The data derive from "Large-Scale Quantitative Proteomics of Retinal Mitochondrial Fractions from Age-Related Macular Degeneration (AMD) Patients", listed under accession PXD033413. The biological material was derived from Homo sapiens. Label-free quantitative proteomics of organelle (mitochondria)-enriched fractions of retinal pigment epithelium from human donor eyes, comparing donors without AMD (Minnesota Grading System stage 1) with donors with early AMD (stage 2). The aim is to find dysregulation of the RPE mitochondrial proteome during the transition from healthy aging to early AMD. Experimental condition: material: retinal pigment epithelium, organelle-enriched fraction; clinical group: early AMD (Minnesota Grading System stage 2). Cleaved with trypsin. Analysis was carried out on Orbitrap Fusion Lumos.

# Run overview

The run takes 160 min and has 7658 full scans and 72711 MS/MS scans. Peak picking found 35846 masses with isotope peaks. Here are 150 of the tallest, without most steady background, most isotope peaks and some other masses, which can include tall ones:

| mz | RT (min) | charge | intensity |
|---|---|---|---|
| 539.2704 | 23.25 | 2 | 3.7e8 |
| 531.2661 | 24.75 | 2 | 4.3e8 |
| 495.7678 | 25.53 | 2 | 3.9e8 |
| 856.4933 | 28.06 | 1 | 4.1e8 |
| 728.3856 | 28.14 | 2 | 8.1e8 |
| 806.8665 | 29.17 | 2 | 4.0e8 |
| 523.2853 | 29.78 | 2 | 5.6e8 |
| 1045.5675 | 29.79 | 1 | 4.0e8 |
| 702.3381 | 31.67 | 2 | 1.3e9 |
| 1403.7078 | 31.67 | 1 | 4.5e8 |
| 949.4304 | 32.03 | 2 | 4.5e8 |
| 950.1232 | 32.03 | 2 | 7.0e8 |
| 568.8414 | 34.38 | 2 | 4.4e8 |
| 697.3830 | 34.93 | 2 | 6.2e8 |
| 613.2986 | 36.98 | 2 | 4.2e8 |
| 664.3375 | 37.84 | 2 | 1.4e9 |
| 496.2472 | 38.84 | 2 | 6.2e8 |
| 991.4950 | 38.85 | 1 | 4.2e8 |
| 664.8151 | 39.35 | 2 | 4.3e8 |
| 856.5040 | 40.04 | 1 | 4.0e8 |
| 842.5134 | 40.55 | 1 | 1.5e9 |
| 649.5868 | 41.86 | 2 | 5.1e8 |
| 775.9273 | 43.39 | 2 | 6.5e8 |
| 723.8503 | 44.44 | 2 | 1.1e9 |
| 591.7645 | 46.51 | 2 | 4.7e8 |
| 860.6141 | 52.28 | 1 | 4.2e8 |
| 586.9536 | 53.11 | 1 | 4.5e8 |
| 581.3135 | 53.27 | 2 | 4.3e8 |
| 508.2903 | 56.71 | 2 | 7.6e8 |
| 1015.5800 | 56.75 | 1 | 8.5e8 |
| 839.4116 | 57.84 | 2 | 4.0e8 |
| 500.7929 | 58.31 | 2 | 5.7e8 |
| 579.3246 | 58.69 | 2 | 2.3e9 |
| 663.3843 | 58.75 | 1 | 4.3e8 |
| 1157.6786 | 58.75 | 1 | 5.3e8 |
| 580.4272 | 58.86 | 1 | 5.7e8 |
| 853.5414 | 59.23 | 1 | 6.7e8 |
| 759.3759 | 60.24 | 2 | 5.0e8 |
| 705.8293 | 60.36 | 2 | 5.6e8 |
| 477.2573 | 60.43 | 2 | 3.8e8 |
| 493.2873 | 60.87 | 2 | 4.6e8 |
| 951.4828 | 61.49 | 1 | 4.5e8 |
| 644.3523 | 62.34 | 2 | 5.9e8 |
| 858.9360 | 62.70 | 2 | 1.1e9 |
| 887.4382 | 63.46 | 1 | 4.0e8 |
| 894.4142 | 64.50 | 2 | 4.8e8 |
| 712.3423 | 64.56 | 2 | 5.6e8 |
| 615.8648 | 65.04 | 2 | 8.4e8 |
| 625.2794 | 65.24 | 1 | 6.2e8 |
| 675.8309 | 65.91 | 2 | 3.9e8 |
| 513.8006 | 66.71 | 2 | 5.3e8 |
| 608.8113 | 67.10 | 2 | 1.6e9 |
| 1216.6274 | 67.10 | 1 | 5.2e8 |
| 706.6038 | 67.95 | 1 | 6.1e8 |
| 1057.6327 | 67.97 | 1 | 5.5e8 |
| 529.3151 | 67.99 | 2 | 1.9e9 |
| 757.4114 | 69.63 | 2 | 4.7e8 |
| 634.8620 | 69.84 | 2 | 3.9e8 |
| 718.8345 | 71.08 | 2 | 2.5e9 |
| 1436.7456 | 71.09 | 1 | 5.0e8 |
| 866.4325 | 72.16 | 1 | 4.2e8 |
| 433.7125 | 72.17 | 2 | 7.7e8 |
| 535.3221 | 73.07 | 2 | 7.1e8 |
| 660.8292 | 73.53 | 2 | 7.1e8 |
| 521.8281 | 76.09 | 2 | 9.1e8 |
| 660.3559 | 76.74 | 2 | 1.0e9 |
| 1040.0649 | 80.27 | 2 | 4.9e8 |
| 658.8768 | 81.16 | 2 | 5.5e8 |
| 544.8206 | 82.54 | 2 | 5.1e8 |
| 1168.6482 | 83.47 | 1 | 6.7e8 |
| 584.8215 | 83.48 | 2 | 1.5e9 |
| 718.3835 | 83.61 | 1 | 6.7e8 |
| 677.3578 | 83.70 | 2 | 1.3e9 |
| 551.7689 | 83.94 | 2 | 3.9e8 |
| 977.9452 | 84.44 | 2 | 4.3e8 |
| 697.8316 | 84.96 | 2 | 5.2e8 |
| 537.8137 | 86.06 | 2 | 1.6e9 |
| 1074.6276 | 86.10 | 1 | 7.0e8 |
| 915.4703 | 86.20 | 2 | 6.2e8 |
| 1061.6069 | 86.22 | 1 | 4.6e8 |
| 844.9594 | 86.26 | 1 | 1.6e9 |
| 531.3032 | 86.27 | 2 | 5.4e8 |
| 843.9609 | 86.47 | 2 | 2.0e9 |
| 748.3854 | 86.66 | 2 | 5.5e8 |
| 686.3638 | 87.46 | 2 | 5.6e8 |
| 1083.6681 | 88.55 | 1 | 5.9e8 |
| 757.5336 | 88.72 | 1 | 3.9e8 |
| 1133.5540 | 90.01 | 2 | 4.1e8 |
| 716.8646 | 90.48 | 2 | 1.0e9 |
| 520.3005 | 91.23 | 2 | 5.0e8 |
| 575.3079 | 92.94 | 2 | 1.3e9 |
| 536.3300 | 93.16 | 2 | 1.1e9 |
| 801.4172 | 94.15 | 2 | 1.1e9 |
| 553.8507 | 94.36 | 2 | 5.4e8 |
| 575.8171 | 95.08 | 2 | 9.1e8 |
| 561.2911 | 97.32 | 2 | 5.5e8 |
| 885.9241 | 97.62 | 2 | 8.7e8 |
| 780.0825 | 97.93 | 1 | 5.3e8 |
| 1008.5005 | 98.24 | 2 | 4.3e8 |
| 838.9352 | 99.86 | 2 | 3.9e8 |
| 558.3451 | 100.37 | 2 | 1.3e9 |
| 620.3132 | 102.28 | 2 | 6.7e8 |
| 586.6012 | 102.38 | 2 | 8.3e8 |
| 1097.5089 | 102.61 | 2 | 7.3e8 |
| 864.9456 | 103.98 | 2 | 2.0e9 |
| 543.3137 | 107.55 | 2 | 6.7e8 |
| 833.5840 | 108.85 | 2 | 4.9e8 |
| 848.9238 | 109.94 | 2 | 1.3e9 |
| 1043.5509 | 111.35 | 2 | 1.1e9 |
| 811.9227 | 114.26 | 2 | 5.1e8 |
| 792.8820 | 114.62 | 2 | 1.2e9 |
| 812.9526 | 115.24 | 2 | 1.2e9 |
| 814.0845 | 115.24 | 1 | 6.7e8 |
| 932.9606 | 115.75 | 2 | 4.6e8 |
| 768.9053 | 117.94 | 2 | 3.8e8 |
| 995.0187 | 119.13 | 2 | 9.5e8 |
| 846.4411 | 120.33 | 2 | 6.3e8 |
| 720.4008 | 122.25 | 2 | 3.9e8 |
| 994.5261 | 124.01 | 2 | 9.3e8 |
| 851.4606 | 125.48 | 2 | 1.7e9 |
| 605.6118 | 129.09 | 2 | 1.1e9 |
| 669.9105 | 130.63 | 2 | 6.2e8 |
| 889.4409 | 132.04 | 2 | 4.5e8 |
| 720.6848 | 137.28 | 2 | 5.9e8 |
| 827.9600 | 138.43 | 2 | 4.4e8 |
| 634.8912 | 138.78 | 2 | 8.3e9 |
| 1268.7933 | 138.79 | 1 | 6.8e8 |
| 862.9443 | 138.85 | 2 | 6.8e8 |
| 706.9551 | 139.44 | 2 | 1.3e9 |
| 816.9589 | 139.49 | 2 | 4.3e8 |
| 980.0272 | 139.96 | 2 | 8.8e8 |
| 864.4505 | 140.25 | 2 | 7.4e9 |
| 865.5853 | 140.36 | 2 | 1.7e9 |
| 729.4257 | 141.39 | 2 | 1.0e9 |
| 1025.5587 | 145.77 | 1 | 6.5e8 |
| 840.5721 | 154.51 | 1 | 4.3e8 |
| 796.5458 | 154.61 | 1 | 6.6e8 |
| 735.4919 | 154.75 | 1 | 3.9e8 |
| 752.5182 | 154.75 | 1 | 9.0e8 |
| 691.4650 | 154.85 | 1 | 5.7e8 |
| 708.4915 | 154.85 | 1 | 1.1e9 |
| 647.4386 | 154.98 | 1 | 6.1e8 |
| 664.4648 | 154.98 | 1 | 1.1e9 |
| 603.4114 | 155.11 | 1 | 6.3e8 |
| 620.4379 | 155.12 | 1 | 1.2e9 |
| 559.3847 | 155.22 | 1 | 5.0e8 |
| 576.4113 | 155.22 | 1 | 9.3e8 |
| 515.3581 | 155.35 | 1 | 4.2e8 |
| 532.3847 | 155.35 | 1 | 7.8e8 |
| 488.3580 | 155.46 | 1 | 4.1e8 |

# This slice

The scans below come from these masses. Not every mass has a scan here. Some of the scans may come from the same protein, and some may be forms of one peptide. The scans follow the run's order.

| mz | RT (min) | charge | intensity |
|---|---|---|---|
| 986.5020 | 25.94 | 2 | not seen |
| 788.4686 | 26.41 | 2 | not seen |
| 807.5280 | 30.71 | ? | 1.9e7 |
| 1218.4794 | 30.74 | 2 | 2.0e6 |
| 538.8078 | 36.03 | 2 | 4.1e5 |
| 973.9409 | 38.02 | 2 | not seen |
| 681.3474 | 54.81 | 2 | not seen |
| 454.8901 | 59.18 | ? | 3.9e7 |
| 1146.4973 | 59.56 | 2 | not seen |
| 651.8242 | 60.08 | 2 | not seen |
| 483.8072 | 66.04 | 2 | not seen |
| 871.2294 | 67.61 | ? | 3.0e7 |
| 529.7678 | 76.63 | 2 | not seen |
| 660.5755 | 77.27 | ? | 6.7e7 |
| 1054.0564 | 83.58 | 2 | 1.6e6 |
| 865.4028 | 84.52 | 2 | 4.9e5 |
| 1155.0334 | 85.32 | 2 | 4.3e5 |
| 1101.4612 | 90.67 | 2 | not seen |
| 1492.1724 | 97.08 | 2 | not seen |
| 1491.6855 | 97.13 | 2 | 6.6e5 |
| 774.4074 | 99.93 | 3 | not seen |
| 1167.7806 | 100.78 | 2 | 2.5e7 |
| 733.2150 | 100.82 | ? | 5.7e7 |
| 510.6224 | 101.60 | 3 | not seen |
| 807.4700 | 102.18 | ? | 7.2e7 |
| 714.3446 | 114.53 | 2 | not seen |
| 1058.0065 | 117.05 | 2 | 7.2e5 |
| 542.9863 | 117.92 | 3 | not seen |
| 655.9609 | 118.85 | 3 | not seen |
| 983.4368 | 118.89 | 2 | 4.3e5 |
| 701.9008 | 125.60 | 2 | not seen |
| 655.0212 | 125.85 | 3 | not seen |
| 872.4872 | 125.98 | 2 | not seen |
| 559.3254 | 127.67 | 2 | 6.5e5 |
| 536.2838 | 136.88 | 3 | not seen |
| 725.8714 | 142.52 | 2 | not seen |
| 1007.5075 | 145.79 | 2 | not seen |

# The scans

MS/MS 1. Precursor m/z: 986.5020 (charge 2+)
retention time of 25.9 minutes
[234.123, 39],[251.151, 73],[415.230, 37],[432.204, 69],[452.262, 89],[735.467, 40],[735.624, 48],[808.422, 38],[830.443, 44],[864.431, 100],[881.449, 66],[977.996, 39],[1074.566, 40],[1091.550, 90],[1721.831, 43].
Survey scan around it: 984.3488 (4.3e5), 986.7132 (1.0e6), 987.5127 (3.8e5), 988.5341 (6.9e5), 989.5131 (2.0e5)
Peaks accounted for:
452.262 y4
864.431 y9
1091.550 y11
1721.831 y17
251.151 b2
881.449 b8
977.996 prec-NH3^2
ID: LHSTSQNINLGPSGNPHAK
Conf.: tentative, 60%
Lower-ranked matches: nothing close

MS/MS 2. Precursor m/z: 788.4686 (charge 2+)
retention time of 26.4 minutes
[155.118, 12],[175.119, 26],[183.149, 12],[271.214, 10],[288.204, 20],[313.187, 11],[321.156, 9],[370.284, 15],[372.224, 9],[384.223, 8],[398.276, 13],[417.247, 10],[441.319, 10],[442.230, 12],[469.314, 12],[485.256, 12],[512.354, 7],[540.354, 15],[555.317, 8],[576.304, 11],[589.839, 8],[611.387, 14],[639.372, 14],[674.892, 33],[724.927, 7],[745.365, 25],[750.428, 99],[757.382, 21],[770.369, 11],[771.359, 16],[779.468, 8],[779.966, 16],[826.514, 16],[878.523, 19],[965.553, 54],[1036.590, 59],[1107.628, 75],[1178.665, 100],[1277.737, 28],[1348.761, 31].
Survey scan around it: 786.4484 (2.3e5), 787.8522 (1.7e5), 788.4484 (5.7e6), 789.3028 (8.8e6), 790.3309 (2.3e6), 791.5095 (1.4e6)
Peaks accounted for:
175.119 y1
288.204 y2
417.247 y3
750.428 y6
878.523 y7
965.553 y8
1036.590 y9
1107.628 y10
1178.665 y11
589.839 y11^2
1277.737 y12
639.372 y12^2
1348.761 y13
674.892 y13^2
398.276 b4
469.314 b5
540.354 b6
611.387 b7
826.514 b9
271.214 a3
370.284 a4
441.319 a5
512.354 a6
779.468 prec-H2O^2
779.966 prec-NH3^2
313.187 internal SKP
384.223 internal ASKP
ID: KVAVAAASKPHVEIR
Conf.: confident, 99%
Lower-ranked matches: nothing close

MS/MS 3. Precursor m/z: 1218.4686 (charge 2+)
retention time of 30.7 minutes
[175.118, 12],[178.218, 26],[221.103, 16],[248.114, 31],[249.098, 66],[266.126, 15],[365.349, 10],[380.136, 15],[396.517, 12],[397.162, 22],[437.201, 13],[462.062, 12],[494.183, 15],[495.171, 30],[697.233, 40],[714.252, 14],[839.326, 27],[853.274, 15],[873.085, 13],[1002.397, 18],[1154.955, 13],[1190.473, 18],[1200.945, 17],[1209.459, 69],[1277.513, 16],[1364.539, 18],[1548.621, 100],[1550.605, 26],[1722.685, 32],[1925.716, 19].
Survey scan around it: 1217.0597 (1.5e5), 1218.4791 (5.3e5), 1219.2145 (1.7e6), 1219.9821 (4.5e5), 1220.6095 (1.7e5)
Peaks accounted for:
175.118 y1
437.201 y3
839.326 y6
1002.397 y7
1190.473 y9
1277.513 y10
1364.539 y11
1548.621 y13
1722.685 y15
266.126 b2
397.162 b3
714.252 b6
248.114 b2-H2O
249.098 b2-NH3
380.136 b3-NH3
494.183 b4-H2O
495.171 b4-NH3
697.233 b6-NH3
1209.459 prec-H2O^2
ID: QHMDSDSSPSSSSTYC(cam)NQMMR
Conf.: confident, 99%
Lower-ranked matches: nothing close

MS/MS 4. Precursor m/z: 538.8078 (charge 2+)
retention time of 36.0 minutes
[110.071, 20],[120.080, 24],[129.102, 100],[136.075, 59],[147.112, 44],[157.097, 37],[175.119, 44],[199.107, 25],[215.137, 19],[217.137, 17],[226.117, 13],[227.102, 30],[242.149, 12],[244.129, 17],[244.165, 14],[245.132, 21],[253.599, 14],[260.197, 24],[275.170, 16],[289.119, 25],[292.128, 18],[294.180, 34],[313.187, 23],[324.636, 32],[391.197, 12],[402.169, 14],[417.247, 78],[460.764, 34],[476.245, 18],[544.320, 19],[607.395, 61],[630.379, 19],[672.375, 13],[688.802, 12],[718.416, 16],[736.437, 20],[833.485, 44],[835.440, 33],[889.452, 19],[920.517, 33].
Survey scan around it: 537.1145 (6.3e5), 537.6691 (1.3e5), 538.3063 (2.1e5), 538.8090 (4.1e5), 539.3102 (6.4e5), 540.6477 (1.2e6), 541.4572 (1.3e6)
Peaks accounted for:
147.112 y1
260.197 y2
607.395 y5
736.437 y6
833.485 y7
417.247 y7^2
920.517 y8
460.764 y8^2
157.097 b2
244.129 b3
718.416 y6-H2O
226.117 b3-H2O
129.102 a2
199.107 internal PE-CO
227.102 internal PE
110.071 H immonium
ID: GVSPEPIHLK
Conf.: confident, 99%
Lower-ranked matches: nothing close

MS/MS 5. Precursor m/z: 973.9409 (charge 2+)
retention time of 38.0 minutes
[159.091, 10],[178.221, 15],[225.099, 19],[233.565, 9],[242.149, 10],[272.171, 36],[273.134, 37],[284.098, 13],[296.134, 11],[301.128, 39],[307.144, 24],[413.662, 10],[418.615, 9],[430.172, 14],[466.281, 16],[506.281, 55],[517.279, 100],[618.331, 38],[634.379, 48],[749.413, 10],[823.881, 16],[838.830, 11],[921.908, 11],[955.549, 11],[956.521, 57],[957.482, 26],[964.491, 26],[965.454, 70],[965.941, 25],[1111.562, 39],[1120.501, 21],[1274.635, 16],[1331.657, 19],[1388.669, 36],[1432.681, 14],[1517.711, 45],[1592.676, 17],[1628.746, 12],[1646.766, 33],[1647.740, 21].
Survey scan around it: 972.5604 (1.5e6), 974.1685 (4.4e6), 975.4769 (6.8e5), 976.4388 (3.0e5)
Peaks accounted for:
272.171 y2
506.281 y4
634.379 y5
749.413 y6
964.491 y8
1111.562 y9
1274.635 y10
1331.657 y11
1388.669 y12
1517.711 y13
1646.766 y14
823.881 y14^2
301.128 b2
430.172 b3
1628.746 y14-H2O
284.098 b2-NH3
273.134 a2
159.091 W immonium
ID: NWEEGGYFNTDKPHPR
Conf.: confident, 99%
Lower-ranked matches: nothing close

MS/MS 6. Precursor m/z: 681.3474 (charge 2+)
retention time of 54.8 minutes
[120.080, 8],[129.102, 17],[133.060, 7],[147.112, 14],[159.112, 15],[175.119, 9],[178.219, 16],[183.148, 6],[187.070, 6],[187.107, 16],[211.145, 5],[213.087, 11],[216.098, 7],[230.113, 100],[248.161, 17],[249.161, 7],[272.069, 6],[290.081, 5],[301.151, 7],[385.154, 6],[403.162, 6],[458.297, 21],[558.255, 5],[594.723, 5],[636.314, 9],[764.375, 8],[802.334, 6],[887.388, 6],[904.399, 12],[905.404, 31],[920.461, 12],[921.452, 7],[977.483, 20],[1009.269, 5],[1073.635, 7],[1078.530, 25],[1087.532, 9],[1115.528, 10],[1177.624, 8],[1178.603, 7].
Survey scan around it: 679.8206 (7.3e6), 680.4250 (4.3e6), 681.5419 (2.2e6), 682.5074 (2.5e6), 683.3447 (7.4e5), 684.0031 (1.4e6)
Peaks accounted for:
147.112 y1
248.161 y2
458.297 y4
290.081 b2
403.162 b3
904.399 b7
129.102 y1-H2O
272.069 b2-H2O
385.154 b3-H2O
ID: EC(cam)LVMRDPLTK
Conf.: fairly confident, 90%
Lower-ranked matches: nothing close

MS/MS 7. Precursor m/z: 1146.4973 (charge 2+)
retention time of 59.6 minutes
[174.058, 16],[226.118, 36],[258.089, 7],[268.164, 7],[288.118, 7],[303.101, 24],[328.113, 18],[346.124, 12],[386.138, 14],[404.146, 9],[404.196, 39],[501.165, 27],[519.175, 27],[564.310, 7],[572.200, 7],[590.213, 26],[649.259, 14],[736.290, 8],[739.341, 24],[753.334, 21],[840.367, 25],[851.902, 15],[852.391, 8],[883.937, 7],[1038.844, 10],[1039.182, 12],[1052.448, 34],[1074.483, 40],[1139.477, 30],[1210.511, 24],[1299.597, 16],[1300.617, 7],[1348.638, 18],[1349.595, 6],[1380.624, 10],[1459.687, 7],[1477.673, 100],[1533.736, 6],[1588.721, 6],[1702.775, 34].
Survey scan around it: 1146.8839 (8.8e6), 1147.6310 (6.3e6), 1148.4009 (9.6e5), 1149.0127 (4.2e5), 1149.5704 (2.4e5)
Peaks accounted for:
404.196 y3
753.334 y6
840.367 y7
1052.448 y9
1139.477 y10
1210.511 y11
1380.624 y13
1477.673 y14
739.341 y14^2
1702.775 y16
851.902 y16^2
174.058 b1
303.101 b2
404.146 b3
519.175 b4
590.213 b5
386.138 b3-H2O
501.165 b4-H2O
572.200 b5-H2O
226.118 internal PQ
258.089 internal PC(cam)
268.164 internal PGL
288.118 internal TDA
328.113 internal ETD-H2O
346.124 internal ETD
564.310 internal PQPGLA
649.259 internal PDSPHD
ID: (ac)-METDAPQPGLASPDSPHDPC(cam)K
Conf.: confident, 99%
Lower-ranked matches: nothing close

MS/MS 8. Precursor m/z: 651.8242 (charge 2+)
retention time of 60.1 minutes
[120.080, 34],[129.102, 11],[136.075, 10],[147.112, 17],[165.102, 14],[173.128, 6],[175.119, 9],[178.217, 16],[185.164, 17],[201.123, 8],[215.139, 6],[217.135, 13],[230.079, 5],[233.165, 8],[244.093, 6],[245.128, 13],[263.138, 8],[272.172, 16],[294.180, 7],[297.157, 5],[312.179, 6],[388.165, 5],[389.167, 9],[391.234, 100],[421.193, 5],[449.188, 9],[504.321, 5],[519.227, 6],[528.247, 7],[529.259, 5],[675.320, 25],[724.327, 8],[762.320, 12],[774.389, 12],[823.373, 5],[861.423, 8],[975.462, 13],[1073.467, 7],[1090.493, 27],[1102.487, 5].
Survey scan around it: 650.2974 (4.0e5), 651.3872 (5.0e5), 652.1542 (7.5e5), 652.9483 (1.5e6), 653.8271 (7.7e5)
Peaks accounted for:
175.119 y1
312.179 y2
528.247 y4
675.320 y5
774.389 y6
861.423 y7
975.462 y8
1090.493 y9
529.259 b5
1073.467 y9-NH3
185.164 a2
120.080 F immonium
ID: VLDNSVFSEHR
Conf.: confident, 99%
Lower-ranked matches: nothing close

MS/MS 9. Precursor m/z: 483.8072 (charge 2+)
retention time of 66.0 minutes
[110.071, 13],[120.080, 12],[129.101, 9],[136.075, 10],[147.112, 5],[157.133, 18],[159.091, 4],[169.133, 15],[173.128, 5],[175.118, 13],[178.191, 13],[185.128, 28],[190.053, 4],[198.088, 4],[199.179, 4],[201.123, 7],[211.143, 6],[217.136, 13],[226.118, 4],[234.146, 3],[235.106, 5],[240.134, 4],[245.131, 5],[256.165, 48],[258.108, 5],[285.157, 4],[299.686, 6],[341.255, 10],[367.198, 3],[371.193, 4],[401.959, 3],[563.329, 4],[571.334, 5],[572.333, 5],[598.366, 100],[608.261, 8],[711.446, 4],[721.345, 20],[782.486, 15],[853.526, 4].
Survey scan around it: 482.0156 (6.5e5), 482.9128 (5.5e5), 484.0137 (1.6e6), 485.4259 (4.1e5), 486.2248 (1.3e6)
Peaks accounted for:
175.118 y1
598.366 y6
299.686 y6^2
711.446 y7
782.486 y8
853.526 y9
185.128 b2
256.165 b3
157.133 a2
211.143 internal IP
240.134 internal PAA
ID: LAAIPAALAR
Conf.: confident, 99%
Lower-ranked matches: nothing close

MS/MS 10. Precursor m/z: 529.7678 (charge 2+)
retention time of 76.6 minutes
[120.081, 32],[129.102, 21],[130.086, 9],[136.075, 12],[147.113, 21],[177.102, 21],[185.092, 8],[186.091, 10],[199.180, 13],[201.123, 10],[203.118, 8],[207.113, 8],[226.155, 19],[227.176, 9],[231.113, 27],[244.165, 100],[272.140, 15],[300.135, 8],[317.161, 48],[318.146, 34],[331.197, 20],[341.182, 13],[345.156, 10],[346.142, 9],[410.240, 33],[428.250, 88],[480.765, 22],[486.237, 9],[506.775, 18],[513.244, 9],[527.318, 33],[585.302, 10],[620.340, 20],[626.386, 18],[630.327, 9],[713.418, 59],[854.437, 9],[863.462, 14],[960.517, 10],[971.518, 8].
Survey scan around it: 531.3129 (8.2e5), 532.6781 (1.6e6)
Peaks accounted for:
147.113 y1
620.340 y5
854.437 y7
129.102 y1-H2O
130.086 y1-NH3
177.102 a2
120.081 F immonium
136.075 Y immonium
ID: GFSFPVNYK
Conf.: fairly confident, 90%
Lower-ranked matches: nothing close

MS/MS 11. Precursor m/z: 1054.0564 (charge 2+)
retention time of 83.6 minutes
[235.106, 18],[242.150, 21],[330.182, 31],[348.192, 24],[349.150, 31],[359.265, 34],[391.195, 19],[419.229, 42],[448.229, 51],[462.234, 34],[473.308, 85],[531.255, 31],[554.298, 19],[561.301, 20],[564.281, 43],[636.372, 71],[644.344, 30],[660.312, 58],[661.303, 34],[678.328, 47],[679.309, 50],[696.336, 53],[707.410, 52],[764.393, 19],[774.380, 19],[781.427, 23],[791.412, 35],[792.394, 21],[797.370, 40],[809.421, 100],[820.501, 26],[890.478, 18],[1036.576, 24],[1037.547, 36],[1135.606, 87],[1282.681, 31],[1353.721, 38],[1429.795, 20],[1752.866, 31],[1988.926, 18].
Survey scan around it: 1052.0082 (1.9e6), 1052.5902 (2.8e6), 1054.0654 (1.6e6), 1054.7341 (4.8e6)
Peaks accounted for:
448.229 y3
660.312 y5
797.370 y6
1135.606 y9
1282.681 y10
1353.721 y11
1752.866 y15
242.150 b3
1429.795 b14-H2O
ID: VAAIDNGLAFPLKHPDSWR
Conf.: fairly confident, 90%
Lower-ranked matches: nothing close

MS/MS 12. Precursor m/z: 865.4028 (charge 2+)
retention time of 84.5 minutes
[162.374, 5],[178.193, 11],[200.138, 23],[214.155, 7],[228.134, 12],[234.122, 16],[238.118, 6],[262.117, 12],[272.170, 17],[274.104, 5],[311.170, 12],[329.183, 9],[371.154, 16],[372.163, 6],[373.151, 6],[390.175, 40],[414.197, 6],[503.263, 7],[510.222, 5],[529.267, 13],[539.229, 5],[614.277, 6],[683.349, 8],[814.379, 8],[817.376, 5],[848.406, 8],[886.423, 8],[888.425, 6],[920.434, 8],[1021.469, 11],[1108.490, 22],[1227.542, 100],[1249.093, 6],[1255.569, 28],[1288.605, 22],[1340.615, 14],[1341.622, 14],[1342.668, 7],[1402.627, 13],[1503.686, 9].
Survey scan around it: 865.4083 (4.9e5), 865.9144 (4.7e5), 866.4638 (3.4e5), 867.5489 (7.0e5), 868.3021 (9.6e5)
Peaks accounted for:
272.170 y2
529.267 y4
886.423 y7
1227.542 y10
614.277 y10^2
1340.615 y11
262.117 b2
390.175 b3
503.263 b4
372.163 b3-H2O
373.151 b3-NH3
234.122 a2
1341.622 y11 iso1
ID: NFQLPEDLEDQEPR
Conf.: fairly confident, 90%
Lower-ranked matches: nothing close

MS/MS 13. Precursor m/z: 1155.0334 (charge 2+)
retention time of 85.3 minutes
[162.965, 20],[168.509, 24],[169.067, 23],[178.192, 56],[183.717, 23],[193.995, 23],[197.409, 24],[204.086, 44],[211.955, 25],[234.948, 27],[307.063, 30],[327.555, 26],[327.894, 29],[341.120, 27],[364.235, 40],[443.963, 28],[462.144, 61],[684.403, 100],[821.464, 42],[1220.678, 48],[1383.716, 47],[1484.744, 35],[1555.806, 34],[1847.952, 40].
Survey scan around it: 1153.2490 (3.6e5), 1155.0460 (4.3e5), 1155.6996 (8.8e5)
Peaks accounted for:
684.403 y6
821.464 y7
1220.678 y11
1383.716 y12
1555.806 y14
1847.952 y16
462.144 b3
ID: DWC(cam)YEATYSQLAHPIQQAK
Conf.: fairly confident, 90%
Lower-ranked matches: nothing close

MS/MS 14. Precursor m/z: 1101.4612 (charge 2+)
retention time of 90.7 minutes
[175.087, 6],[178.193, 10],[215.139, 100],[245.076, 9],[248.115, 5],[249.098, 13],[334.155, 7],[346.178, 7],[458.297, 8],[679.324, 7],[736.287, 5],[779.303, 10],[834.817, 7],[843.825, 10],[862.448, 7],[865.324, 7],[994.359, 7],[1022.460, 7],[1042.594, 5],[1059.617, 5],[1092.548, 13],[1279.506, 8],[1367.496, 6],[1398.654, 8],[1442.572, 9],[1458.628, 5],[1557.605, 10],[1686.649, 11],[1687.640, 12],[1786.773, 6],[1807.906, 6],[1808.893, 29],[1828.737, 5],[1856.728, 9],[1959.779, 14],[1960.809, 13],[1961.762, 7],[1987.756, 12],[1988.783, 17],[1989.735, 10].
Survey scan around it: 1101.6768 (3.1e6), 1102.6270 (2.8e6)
Peaks accounted for:
215.139 y2
346.178 y3
1279.506 b11
1442.572 b12
1557.605 b13
779.303 b13^2
1686.649 b14
843.825 b14^2
1856.728 b16
1987.756 b17
834.817 b14-H2O^2
1959.779 a17
245.076 internal DE
1687.640 b14 iso1
ID: ATFDEEEGRDEYDEVAMPV
Conf.: fairly confident, 90%
Lower-ranked matches: nothing close

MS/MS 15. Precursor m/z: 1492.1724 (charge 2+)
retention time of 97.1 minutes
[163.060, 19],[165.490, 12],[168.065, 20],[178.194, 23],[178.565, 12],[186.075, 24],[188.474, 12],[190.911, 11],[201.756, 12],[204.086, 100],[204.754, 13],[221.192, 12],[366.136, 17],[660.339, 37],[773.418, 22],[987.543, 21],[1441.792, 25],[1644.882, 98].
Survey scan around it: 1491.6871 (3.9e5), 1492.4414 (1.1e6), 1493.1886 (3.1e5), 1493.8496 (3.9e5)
Peaks accounted for:
660.339 y6
773.418 y7
987.543 y9
168.065 oxonium HexNAc-2H2O
186.075 oxonium HexNAc-H2O
204.086 oxonium HexNAc
366.136 oxonium HexHexNAc
1441.792 Y0
1644.882 Y1
ID: LNN(HexNAc2Hex7)ITIIGPLDMK with an M+1 precursor
Conf.: fairly confident, 90%
Lower-ranked matches: nothing close

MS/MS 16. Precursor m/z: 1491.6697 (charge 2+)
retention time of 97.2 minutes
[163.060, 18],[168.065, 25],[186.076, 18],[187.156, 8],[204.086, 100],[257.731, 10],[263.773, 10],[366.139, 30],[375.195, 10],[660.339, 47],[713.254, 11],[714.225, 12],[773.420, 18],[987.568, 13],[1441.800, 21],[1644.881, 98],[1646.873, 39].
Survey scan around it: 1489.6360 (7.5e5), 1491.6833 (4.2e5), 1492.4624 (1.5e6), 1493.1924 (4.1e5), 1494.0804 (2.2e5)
Peaks accounted for:
660.339 y6
773.420 y7
987.568 y9
168.065 oxonium HexNAc-2H2O
186.076 oxonium HexNAc-H2O
204.086 oxonium HexNAc
366.139 oxonium HexHexNAc
1441.800 Y0
1644.881 Y1
ID: LNN(HexNAc2Hex7)ITIIGPLDMK
Conf.: fairly confident, 90%
Lower-ranked matches: nothing close

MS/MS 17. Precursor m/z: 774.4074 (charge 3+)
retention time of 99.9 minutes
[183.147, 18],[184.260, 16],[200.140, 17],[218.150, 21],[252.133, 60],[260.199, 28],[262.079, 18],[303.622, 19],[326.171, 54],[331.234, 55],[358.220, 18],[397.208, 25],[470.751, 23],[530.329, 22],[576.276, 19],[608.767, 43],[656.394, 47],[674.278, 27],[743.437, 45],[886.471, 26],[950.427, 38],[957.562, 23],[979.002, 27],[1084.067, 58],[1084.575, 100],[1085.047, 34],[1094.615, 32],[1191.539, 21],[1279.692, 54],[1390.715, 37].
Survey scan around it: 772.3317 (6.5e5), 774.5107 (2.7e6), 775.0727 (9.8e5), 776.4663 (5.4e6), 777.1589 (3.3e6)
Peaks accounted for:
218.150 y2
331.234 y3
656.394 y6
743.437 y7
957.562 y9
1094.615 y10
1279.692 y12
979.002 y18^2
1084.067 y20^2
252.133 b3
200.140 y2-H2O
1390.715 y13-NH3
326.171 internal PLD
397.208 internal PLDA
1084.575 y20^2 iso1
ID: GPPLDAYSIQGQHTISPLDLAK
Conf.: fairly confident, 90%
Lower-ranked matches: nothing close

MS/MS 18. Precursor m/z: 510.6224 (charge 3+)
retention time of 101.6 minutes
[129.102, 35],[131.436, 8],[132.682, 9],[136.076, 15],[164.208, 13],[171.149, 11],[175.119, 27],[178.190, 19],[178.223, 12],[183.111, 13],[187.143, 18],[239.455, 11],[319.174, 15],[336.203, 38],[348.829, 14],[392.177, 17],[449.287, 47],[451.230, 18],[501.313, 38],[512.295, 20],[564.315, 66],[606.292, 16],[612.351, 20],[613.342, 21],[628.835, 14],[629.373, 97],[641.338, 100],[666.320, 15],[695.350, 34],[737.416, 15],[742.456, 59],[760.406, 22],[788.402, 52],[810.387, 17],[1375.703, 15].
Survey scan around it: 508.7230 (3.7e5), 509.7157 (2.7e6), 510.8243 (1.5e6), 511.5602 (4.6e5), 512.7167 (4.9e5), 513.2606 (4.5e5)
Peaks accounted for:
175.119 y1
501.313 y4
629.373 y5
742.456 y6
512.295 b5
641.338 b6
788.402 b7
628.835 b11^2
612.351 y5-NH3
613.342 a6
760.406 a7
ID: RAGLNEFIQNLVR
Conf.: confident, 99%
Lower-ranked matches: nothing close

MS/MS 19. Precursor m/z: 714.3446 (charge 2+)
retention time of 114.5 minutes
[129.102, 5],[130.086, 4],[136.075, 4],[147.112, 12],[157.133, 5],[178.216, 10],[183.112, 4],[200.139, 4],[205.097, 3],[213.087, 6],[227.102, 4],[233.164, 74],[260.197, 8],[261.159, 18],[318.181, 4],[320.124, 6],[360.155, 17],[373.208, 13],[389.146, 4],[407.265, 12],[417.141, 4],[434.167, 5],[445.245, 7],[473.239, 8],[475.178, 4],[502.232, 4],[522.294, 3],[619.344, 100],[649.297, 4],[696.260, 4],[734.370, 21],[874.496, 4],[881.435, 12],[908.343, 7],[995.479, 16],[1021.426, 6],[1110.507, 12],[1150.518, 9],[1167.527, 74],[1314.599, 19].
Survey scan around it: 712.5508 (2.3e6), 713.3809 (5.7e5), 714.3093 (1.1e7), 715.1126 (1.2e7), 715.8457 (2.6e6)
Peaks accounted for:
147.112 y1
260.197 y2
407.265 y3
522.294 y4
619.344 y5
734.370 y6
881.435 y7
995.479 y8
1110.507 y9
1167.527 y10
1314.599 y11
261.159 b2
318.181 b3
1021.426 b9
129.102 y1-H2O
130.086 y1-NH3
649.297 y11-NH3^2
233.164 a2
205.097 internal FG
213.087 internal DP
320.124 internal FGD
360.155 internal FDP
434.167 internal FGDN
473.239 internal PDFI
475.178 internal FDPD
ID: IFGDNFDPDFIK
Conf.: confident, 99%
Lower-ranked matches: nothing close

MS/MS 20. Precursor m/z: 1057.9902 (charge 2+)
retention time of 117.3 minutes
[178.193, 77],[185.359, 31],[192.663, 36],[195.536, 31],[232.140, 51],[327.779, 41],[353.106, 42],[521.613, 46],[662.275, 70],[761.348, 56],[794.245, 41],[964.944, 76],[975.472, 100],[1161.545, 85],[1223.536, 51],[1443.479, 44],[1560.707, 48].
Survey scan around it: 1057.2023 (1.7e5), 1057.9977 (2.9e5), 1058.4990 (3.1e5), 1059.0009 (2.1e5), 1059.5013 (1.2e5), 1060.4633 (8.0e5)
Peaks accounted for:
232.140 y2
662.275 y6
761.348 y7
975.472 y9
1161.545 y10
964.944 y18^2
1223.536 b12-H2O
ID: VSPTGGGPWDWTLVEEGDGR
Conf.: fairly confident, 90%
Lower-ranked matches: nothing close

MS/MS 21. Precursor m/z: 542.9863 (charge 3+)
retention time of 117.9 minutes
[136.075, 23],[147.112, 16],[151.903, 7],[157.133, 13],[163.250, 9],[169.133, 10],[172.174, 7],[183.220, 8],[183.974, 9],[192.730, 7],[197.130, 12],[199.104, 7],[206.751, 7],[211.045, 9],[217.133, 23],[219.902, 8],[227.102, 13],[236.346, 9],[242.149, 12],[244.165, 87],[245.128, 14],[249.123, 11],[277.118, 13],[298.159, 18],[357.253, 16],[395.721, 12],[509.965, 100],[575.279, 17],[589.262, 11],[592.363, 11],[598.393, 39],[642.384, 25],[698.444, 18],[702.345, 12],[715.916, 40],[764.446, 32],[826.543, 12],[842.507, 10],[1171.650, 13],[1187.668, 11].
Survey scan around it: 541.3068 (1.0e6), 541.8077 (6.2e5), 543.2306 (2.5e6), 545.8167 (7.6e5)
Peaks accounted for:
147.112 y1
244.165 y2
357.253 y3
698.444 y6
826.543 y7
642.384 y11^2
715.916 y12^2
764.446 y13^2
509.965 y13^3
197.130 b2
169.133 a2
589.262 internal PFSQE
702.345 internal PFSQEI
ID: VPFSQEIKDLILPK
Conf.: confident, 99%
Lower-ranked matches: nothing close

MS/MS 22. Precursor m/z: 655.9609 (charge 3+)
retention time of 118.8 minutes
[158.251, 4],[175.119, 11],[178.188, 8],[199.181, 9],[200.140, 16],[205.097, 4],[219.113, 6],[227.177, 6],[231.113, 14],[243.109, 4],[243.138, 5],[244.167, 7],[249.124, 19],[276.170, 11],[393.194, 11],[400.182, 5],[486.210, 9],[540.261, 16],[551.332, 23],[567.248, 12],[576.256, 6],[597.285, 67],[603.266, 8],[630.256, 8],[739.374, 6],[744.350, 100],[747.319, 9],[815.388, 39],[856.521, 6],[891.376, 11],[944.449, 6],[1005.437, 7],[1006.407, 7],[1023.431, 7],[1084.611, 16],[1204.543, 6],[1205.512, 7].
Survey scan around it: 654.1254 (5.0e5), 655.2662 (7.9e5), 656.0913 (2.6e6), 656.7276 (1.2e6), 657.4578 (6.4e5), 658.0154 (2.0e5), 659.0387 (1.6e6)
Peaks accounted for:
175.119 y1
393.194 y3
540.261 y4
597.285 y5
744.350 y6
815.388 y7
1204.543 y10
1023.431 b8
576.256 b9^2
891.376 b7-H2O
1005.437 b8-H2O
1006.407 b8-NH3
567.248 b9-H2O^2
1205.512 b10-NH3
249.124 a2
205.097 internal FG
219.113 internal AF
243.109 internal NQ
486.210 internal SFHN
ID: EFSFHNFNQAFGFMSR
Conf.: confident, 99%
Lower-ranked matches: nothing close

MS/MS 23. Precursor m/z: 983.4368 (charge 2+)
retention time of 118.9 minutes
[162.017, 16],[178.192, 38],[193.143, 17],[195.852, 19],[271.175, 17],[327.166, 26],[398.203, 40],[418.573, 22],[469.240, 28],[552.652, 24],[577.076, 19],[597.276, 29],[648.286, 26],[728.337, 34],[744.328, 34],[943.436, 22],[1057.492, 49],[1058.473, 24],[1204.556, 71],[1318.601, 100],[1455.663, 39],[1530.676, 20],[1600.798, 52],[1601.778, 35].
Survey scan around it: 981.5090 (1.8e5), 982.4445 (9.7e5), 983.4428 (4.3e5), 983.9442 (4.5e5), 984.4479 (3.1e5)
Peaks accounted for:
597.276 y5
943.436 y8
1057.492 y9
1204.556 y10
1318.601 y11
1455.663 y12
728.337 y12^2
648.286 b5
ID: EFSFHNFNQAFGFMSR
Conf.: fairly confident, 90%
Lower-ranked matches: nothing close

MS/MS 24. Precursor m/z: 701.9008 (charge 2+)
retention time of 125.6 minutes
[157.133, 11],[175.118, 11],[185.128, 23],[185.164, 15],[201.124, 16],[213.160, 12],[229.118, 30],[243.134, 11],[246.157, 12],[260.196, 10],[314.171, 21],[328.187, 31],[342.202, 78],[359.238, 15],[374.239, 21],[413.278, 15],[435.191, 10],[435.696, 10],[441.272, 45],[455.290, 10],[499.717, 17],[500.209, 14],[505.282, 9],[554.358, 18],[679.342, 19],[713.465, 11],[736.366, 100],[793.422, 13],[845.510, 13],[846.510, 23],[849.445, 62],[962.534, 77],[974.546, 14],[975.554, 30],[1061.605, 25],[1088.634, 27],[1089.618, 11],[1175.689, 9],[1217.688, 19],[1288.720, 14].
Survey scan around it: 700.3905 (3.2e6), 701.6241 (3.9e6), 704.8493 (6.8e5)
Peaks accounted for:
260.196 y2
374.239 y3
505.282 y4
679.342 y6
736.366 y7
849.445 y8
962.534 y9
1061.605 y10
229.118 b2
342.202 b3
441.272 b4
554.358 b5
201.124 a2
413.278 a4
185.164 internal LV-CO
213.160 internal LV
328.187 internal DLV
ID: IDLVLIGSSMNLK
Conf.: confident, 99%
Lower-ranked matches: nothing close

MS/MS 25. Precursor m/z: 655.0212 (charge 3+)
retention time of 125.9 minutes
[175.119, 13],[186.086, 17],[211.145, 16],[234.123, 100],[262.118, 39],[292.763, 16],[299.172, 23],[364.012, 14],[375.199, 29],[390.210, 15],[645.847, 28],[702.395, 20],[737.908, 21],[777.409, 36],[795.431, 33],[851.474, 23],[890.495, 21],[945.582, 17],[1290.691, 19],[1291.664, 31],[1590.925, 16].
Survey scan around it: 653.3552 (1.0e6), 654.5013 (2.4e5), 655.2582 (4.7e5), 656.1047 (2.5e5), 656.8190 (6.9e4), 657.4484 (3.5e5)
Peaks accounted for:
175.119 y1
390.210 y3
777.409 y6
890.495 y7
1290.691 y11
645.847 y11^2
702.395 y12^2
737.908 y13^2
851.474 y15^2
262.118 b2
375.199 b3
234.123 a2
186.086 internal NA
299.172 internal LNA
ID: NFLNAIATDIIHLHSQR
Conf.: confident, 99%
Lower-ranked matches: nothing close

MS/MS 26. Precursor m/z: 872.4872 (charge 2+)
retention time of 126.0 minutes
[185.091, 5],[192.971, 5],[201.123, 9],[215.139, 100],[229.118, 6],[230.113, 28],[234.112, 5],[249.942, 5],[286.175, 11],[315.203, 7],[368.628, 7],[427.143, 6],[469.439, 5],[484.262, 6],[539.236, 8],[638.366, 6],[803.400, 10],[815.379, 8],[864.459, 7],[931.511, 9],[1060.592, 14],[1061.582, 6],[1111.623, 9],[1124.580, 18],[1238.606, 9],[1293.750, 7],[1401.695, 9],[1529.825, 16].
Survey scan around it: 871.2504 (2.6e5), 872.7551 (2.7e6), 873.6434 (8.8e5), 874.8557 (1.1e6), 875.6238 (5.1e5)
Peaks accounted for: nothing assigned
ID: unidentified

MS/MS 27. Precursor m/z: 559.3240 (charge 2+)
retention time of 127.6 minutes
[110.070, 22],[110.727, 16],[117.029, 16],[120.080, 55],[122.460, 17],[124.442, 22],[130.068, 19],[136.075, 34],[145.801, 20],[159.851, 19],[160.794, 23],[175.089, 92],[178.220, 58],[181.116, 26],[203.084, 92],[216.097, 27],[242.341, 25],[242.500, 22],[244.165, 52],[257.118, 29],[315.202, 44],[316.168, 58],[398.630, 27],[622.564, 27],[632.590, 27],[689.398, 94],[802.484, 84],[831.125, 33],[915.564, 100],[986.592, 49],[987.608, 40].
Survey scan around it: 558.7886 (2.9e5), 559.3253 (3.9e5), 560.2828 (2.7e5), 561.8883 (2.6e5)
Peaks accounted for:
244.165 y2
315.202 y3
689.398 y6
802.484 y7
915.564 y8
986.592 y9
203.084 b2
316.168 b3
175.089 a2
120.080 F immonium
ID: MALLNIFAPK
Conf.: confident, 99%
Lower-ranked matches: nothing close

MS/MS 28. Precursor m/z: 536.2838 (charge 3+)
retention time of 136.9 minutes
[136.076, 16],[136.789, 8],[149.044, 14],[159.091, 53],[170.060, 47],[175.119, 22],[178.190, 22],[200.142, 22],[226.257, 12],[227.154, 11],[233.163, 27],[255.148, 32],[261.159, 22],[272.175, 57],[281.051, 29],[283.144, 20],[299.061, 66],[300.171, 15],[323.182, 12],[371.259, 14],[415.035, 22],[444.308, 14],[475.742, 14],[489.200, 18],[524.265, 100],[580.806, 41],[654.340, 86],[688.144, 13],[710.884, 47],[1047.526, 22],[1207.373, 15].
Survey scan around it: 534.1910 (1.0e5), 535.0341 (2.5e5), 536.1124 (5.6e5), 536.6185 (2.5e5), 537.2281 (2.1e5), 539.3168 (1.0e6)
Peaks accounted for:
175.119 y1
444.308 y3
475.742 y7^2
1047.526 y8
524.265 y8^2
580.806 y9^2
654.340 y10^2
710.884 y11^2
300.171 b2
272.175 a2
233.163 internal LF-CO
261.159 internal LF
489.200 internal PFED
159.091 W immonium
ID: WLFLPFEDDLRR
Conf.: confident, 99%
Lower-ranked matches: nothing close

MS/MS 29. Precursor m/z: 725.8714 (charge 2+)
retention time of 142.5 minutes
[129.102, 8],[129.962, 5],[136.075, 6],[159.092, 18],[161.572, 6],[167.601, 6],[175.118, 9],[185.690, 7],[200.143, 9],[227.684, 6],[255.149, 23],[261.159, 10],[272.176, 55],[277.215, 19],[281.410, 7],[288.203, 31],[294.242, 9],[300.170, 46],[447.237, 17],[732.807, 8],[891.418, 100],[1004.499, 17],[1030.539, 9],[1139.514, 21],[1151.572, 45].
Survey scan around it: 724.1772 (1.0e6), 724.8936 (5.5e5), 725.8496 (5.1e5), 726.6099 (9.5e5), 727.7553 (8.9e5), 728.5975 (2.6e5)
Against scan 28, the neutral mass is about 156.10 Da lighter. Recurring here: that scan's b2 and y1. Shifted by that mass: that scan's y3 to 288.203 (y2 here), y8 to 891.418 (y7 here).
Peaks accounted for:
175.118 y1
288.203 y2
891.418 y7
1004.499 y8
1151.572 y9
300.170 b2
447.237 b3
272.176 a2
261.159 internal LF
159.092 W immonium
ID: WLFLPFEDDLR
Conf.: confident, 99%
Lower-ranked matches: nothing close

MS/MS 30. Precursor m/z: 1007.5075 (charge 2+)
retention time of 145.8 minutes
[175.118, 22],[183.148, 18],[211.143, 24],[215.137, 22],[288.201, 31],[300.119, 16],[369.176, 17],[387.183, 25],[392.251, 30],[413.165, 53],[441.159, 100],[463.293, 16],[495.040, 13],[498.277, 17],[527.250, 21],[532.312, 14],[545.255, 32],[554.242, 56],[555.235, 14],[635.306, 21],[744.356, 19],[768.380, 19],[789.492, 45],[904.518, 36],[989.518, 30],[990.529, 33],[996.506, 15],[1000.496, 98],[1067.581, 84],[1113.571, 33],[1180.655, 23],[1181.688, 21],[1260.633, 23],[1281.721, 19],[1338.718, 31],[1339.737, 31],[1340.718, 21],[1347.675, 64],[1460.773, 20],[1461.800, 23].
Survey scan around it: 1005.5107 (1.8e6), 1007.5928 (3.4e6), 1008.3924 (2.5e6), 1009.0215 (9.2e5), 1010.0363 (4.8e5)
Peaks accounted for:
175.118 y1
1000.496 y8
1113.571 y9
1260.633 y10
1347.675 y11
1460.773 y12
441.159 b4
554.242 b5
996.506 b9-H2O
413.165 a4
ID: (pyro)-QDDVLISFLPLAHMFER
Conf.: fairly confident, 90%
Lower-ranked matches: nothing close

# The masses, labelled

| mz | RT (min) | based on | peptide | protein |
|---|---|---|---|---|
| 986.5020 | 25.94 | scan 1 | LHSTSQNINLGPSGNPHAK (uncertain) | SGK3, if the peptide is right |
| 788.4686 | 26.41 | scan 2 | KVAVAAASKPHVEIR | CRABP1 |
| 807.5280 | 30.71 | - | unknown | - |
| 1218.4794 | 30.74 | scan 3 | QHMDSDSSPSSSSTYC(cam)NQMMR | RNASE1 |
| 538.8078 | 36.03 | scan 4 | GVSPEPIHLK | DNM1L |
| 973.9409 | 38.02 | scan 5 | NWEEGGYFNTDKPHPR | ACSL3 |
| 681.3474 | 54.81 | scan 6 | EC(cam)LVMRDPLTK | MSI1 |
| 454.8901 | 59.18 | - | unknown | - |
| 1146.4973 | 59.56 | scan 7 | (ac)-METDAPQPGLASPDSPHDPC(cam)K | MSI1 |
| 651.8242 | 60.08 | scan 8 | VLDNSVFSEHR | CLTC (or a close relative) |
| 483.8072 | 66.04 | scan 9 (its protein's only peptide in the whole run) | LAAIPAALAR | GAL3ST3 (rests on one peptide) |
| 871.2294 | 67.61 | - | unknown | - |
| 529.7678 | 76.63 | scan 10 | GFSFPVNYK | ENTPD4 |
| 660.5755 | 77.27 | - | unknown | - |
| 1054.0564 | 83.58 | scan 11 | VAAIDNGLAFPLKHPDSWR | PI4K2A |
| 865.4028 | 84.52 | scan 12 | NFQLPEDLEDQEPR | NXNL1 |
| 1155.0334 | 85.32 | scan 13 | DWC(cam)YEATYSQLAHPIQQAK | TIMM44 |
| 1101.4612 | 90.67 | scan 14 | ATFDEEEGRDEYDEVAMPV | SLC4A1 |
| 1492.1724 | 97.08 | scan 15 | LNN(HexNAc2Hex7)ITIIGPLDMK with an M+1 precursor | TMEM106B |
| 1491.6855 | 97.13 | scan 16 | LNN(HexNAc2Hex7)ITIIGPLDMK | TMEM106B |
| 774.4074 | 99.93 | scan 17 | GPPLDAYSIQGQHTISPLDLAK | PCBP1 |
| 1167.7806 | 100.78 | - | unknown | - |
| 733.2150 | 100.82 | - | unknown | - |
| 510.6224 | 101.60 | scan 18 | RAGLNEFIQNLVR | SGK3 |
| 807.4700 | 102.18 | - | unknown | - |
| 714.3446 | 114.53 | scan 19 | IFGDNFDPDFIK | SGK3 |
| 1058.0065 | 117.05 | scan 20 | VSPTGGGPWDWTLVEEGDGR | AP5B1 |
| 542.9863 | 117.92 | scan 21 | VPFSQEIKDLILPK | PI4K2A |
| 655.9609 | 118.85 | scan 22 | EFSFHNFNQAFGFMSR | PCBD2 |
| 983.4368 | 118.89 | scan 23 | EFSFHNFNQAFGFMSR | PCBD2 |
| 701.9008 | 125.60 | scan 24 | IDLVLIGSSMNLK | CHRNA3 |
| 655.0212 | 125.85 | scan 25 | NFLNAIATDIIHLHSQR | ABCF3 |
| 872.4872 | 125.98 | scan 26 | unknown | - |
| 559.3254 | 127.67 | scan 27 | MALLNIFAPK | HECTD4 |
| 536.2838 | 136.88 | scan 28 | WLFLPFEDDLRR | NXNL1 |
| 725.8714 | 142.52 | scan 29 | WLFLPFEDDLR | NXNL1 |
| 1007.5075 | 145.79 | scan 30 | (pyro)-QDDVLISFLPLAHMFER | ACSL6 |

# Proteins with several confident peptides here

- Scans 6 and 7: 2 peptides of RNA-binding protein Musashi homolog 1 (MSI1, O43347). These scans cover residues 1-21 and 48-58 of its 362 residues.
- Scans 11 and 21: 2 peptides of Phosphatidylinositol 4-kinase type 2-alpha (PI4K2A, Q9BTU6). These scans cover residues 342-360 and 374-387 of its 479 residues.
- Scans 12, 28 and 29: 3 peptides of Nucleoredoxin-like protein 1 (NXNL1, Q96CM4). These scans cover residues 98-109 and 162-175 of its 212 residues.
- Scans 18 and 19: 2 peptides of Serine/threonine-protein kinase Sgk3 (SGK3, Q96BR1). These scans cover residues 77-88 and 91-103 of its 496 residues. Scan 1 may belong here too.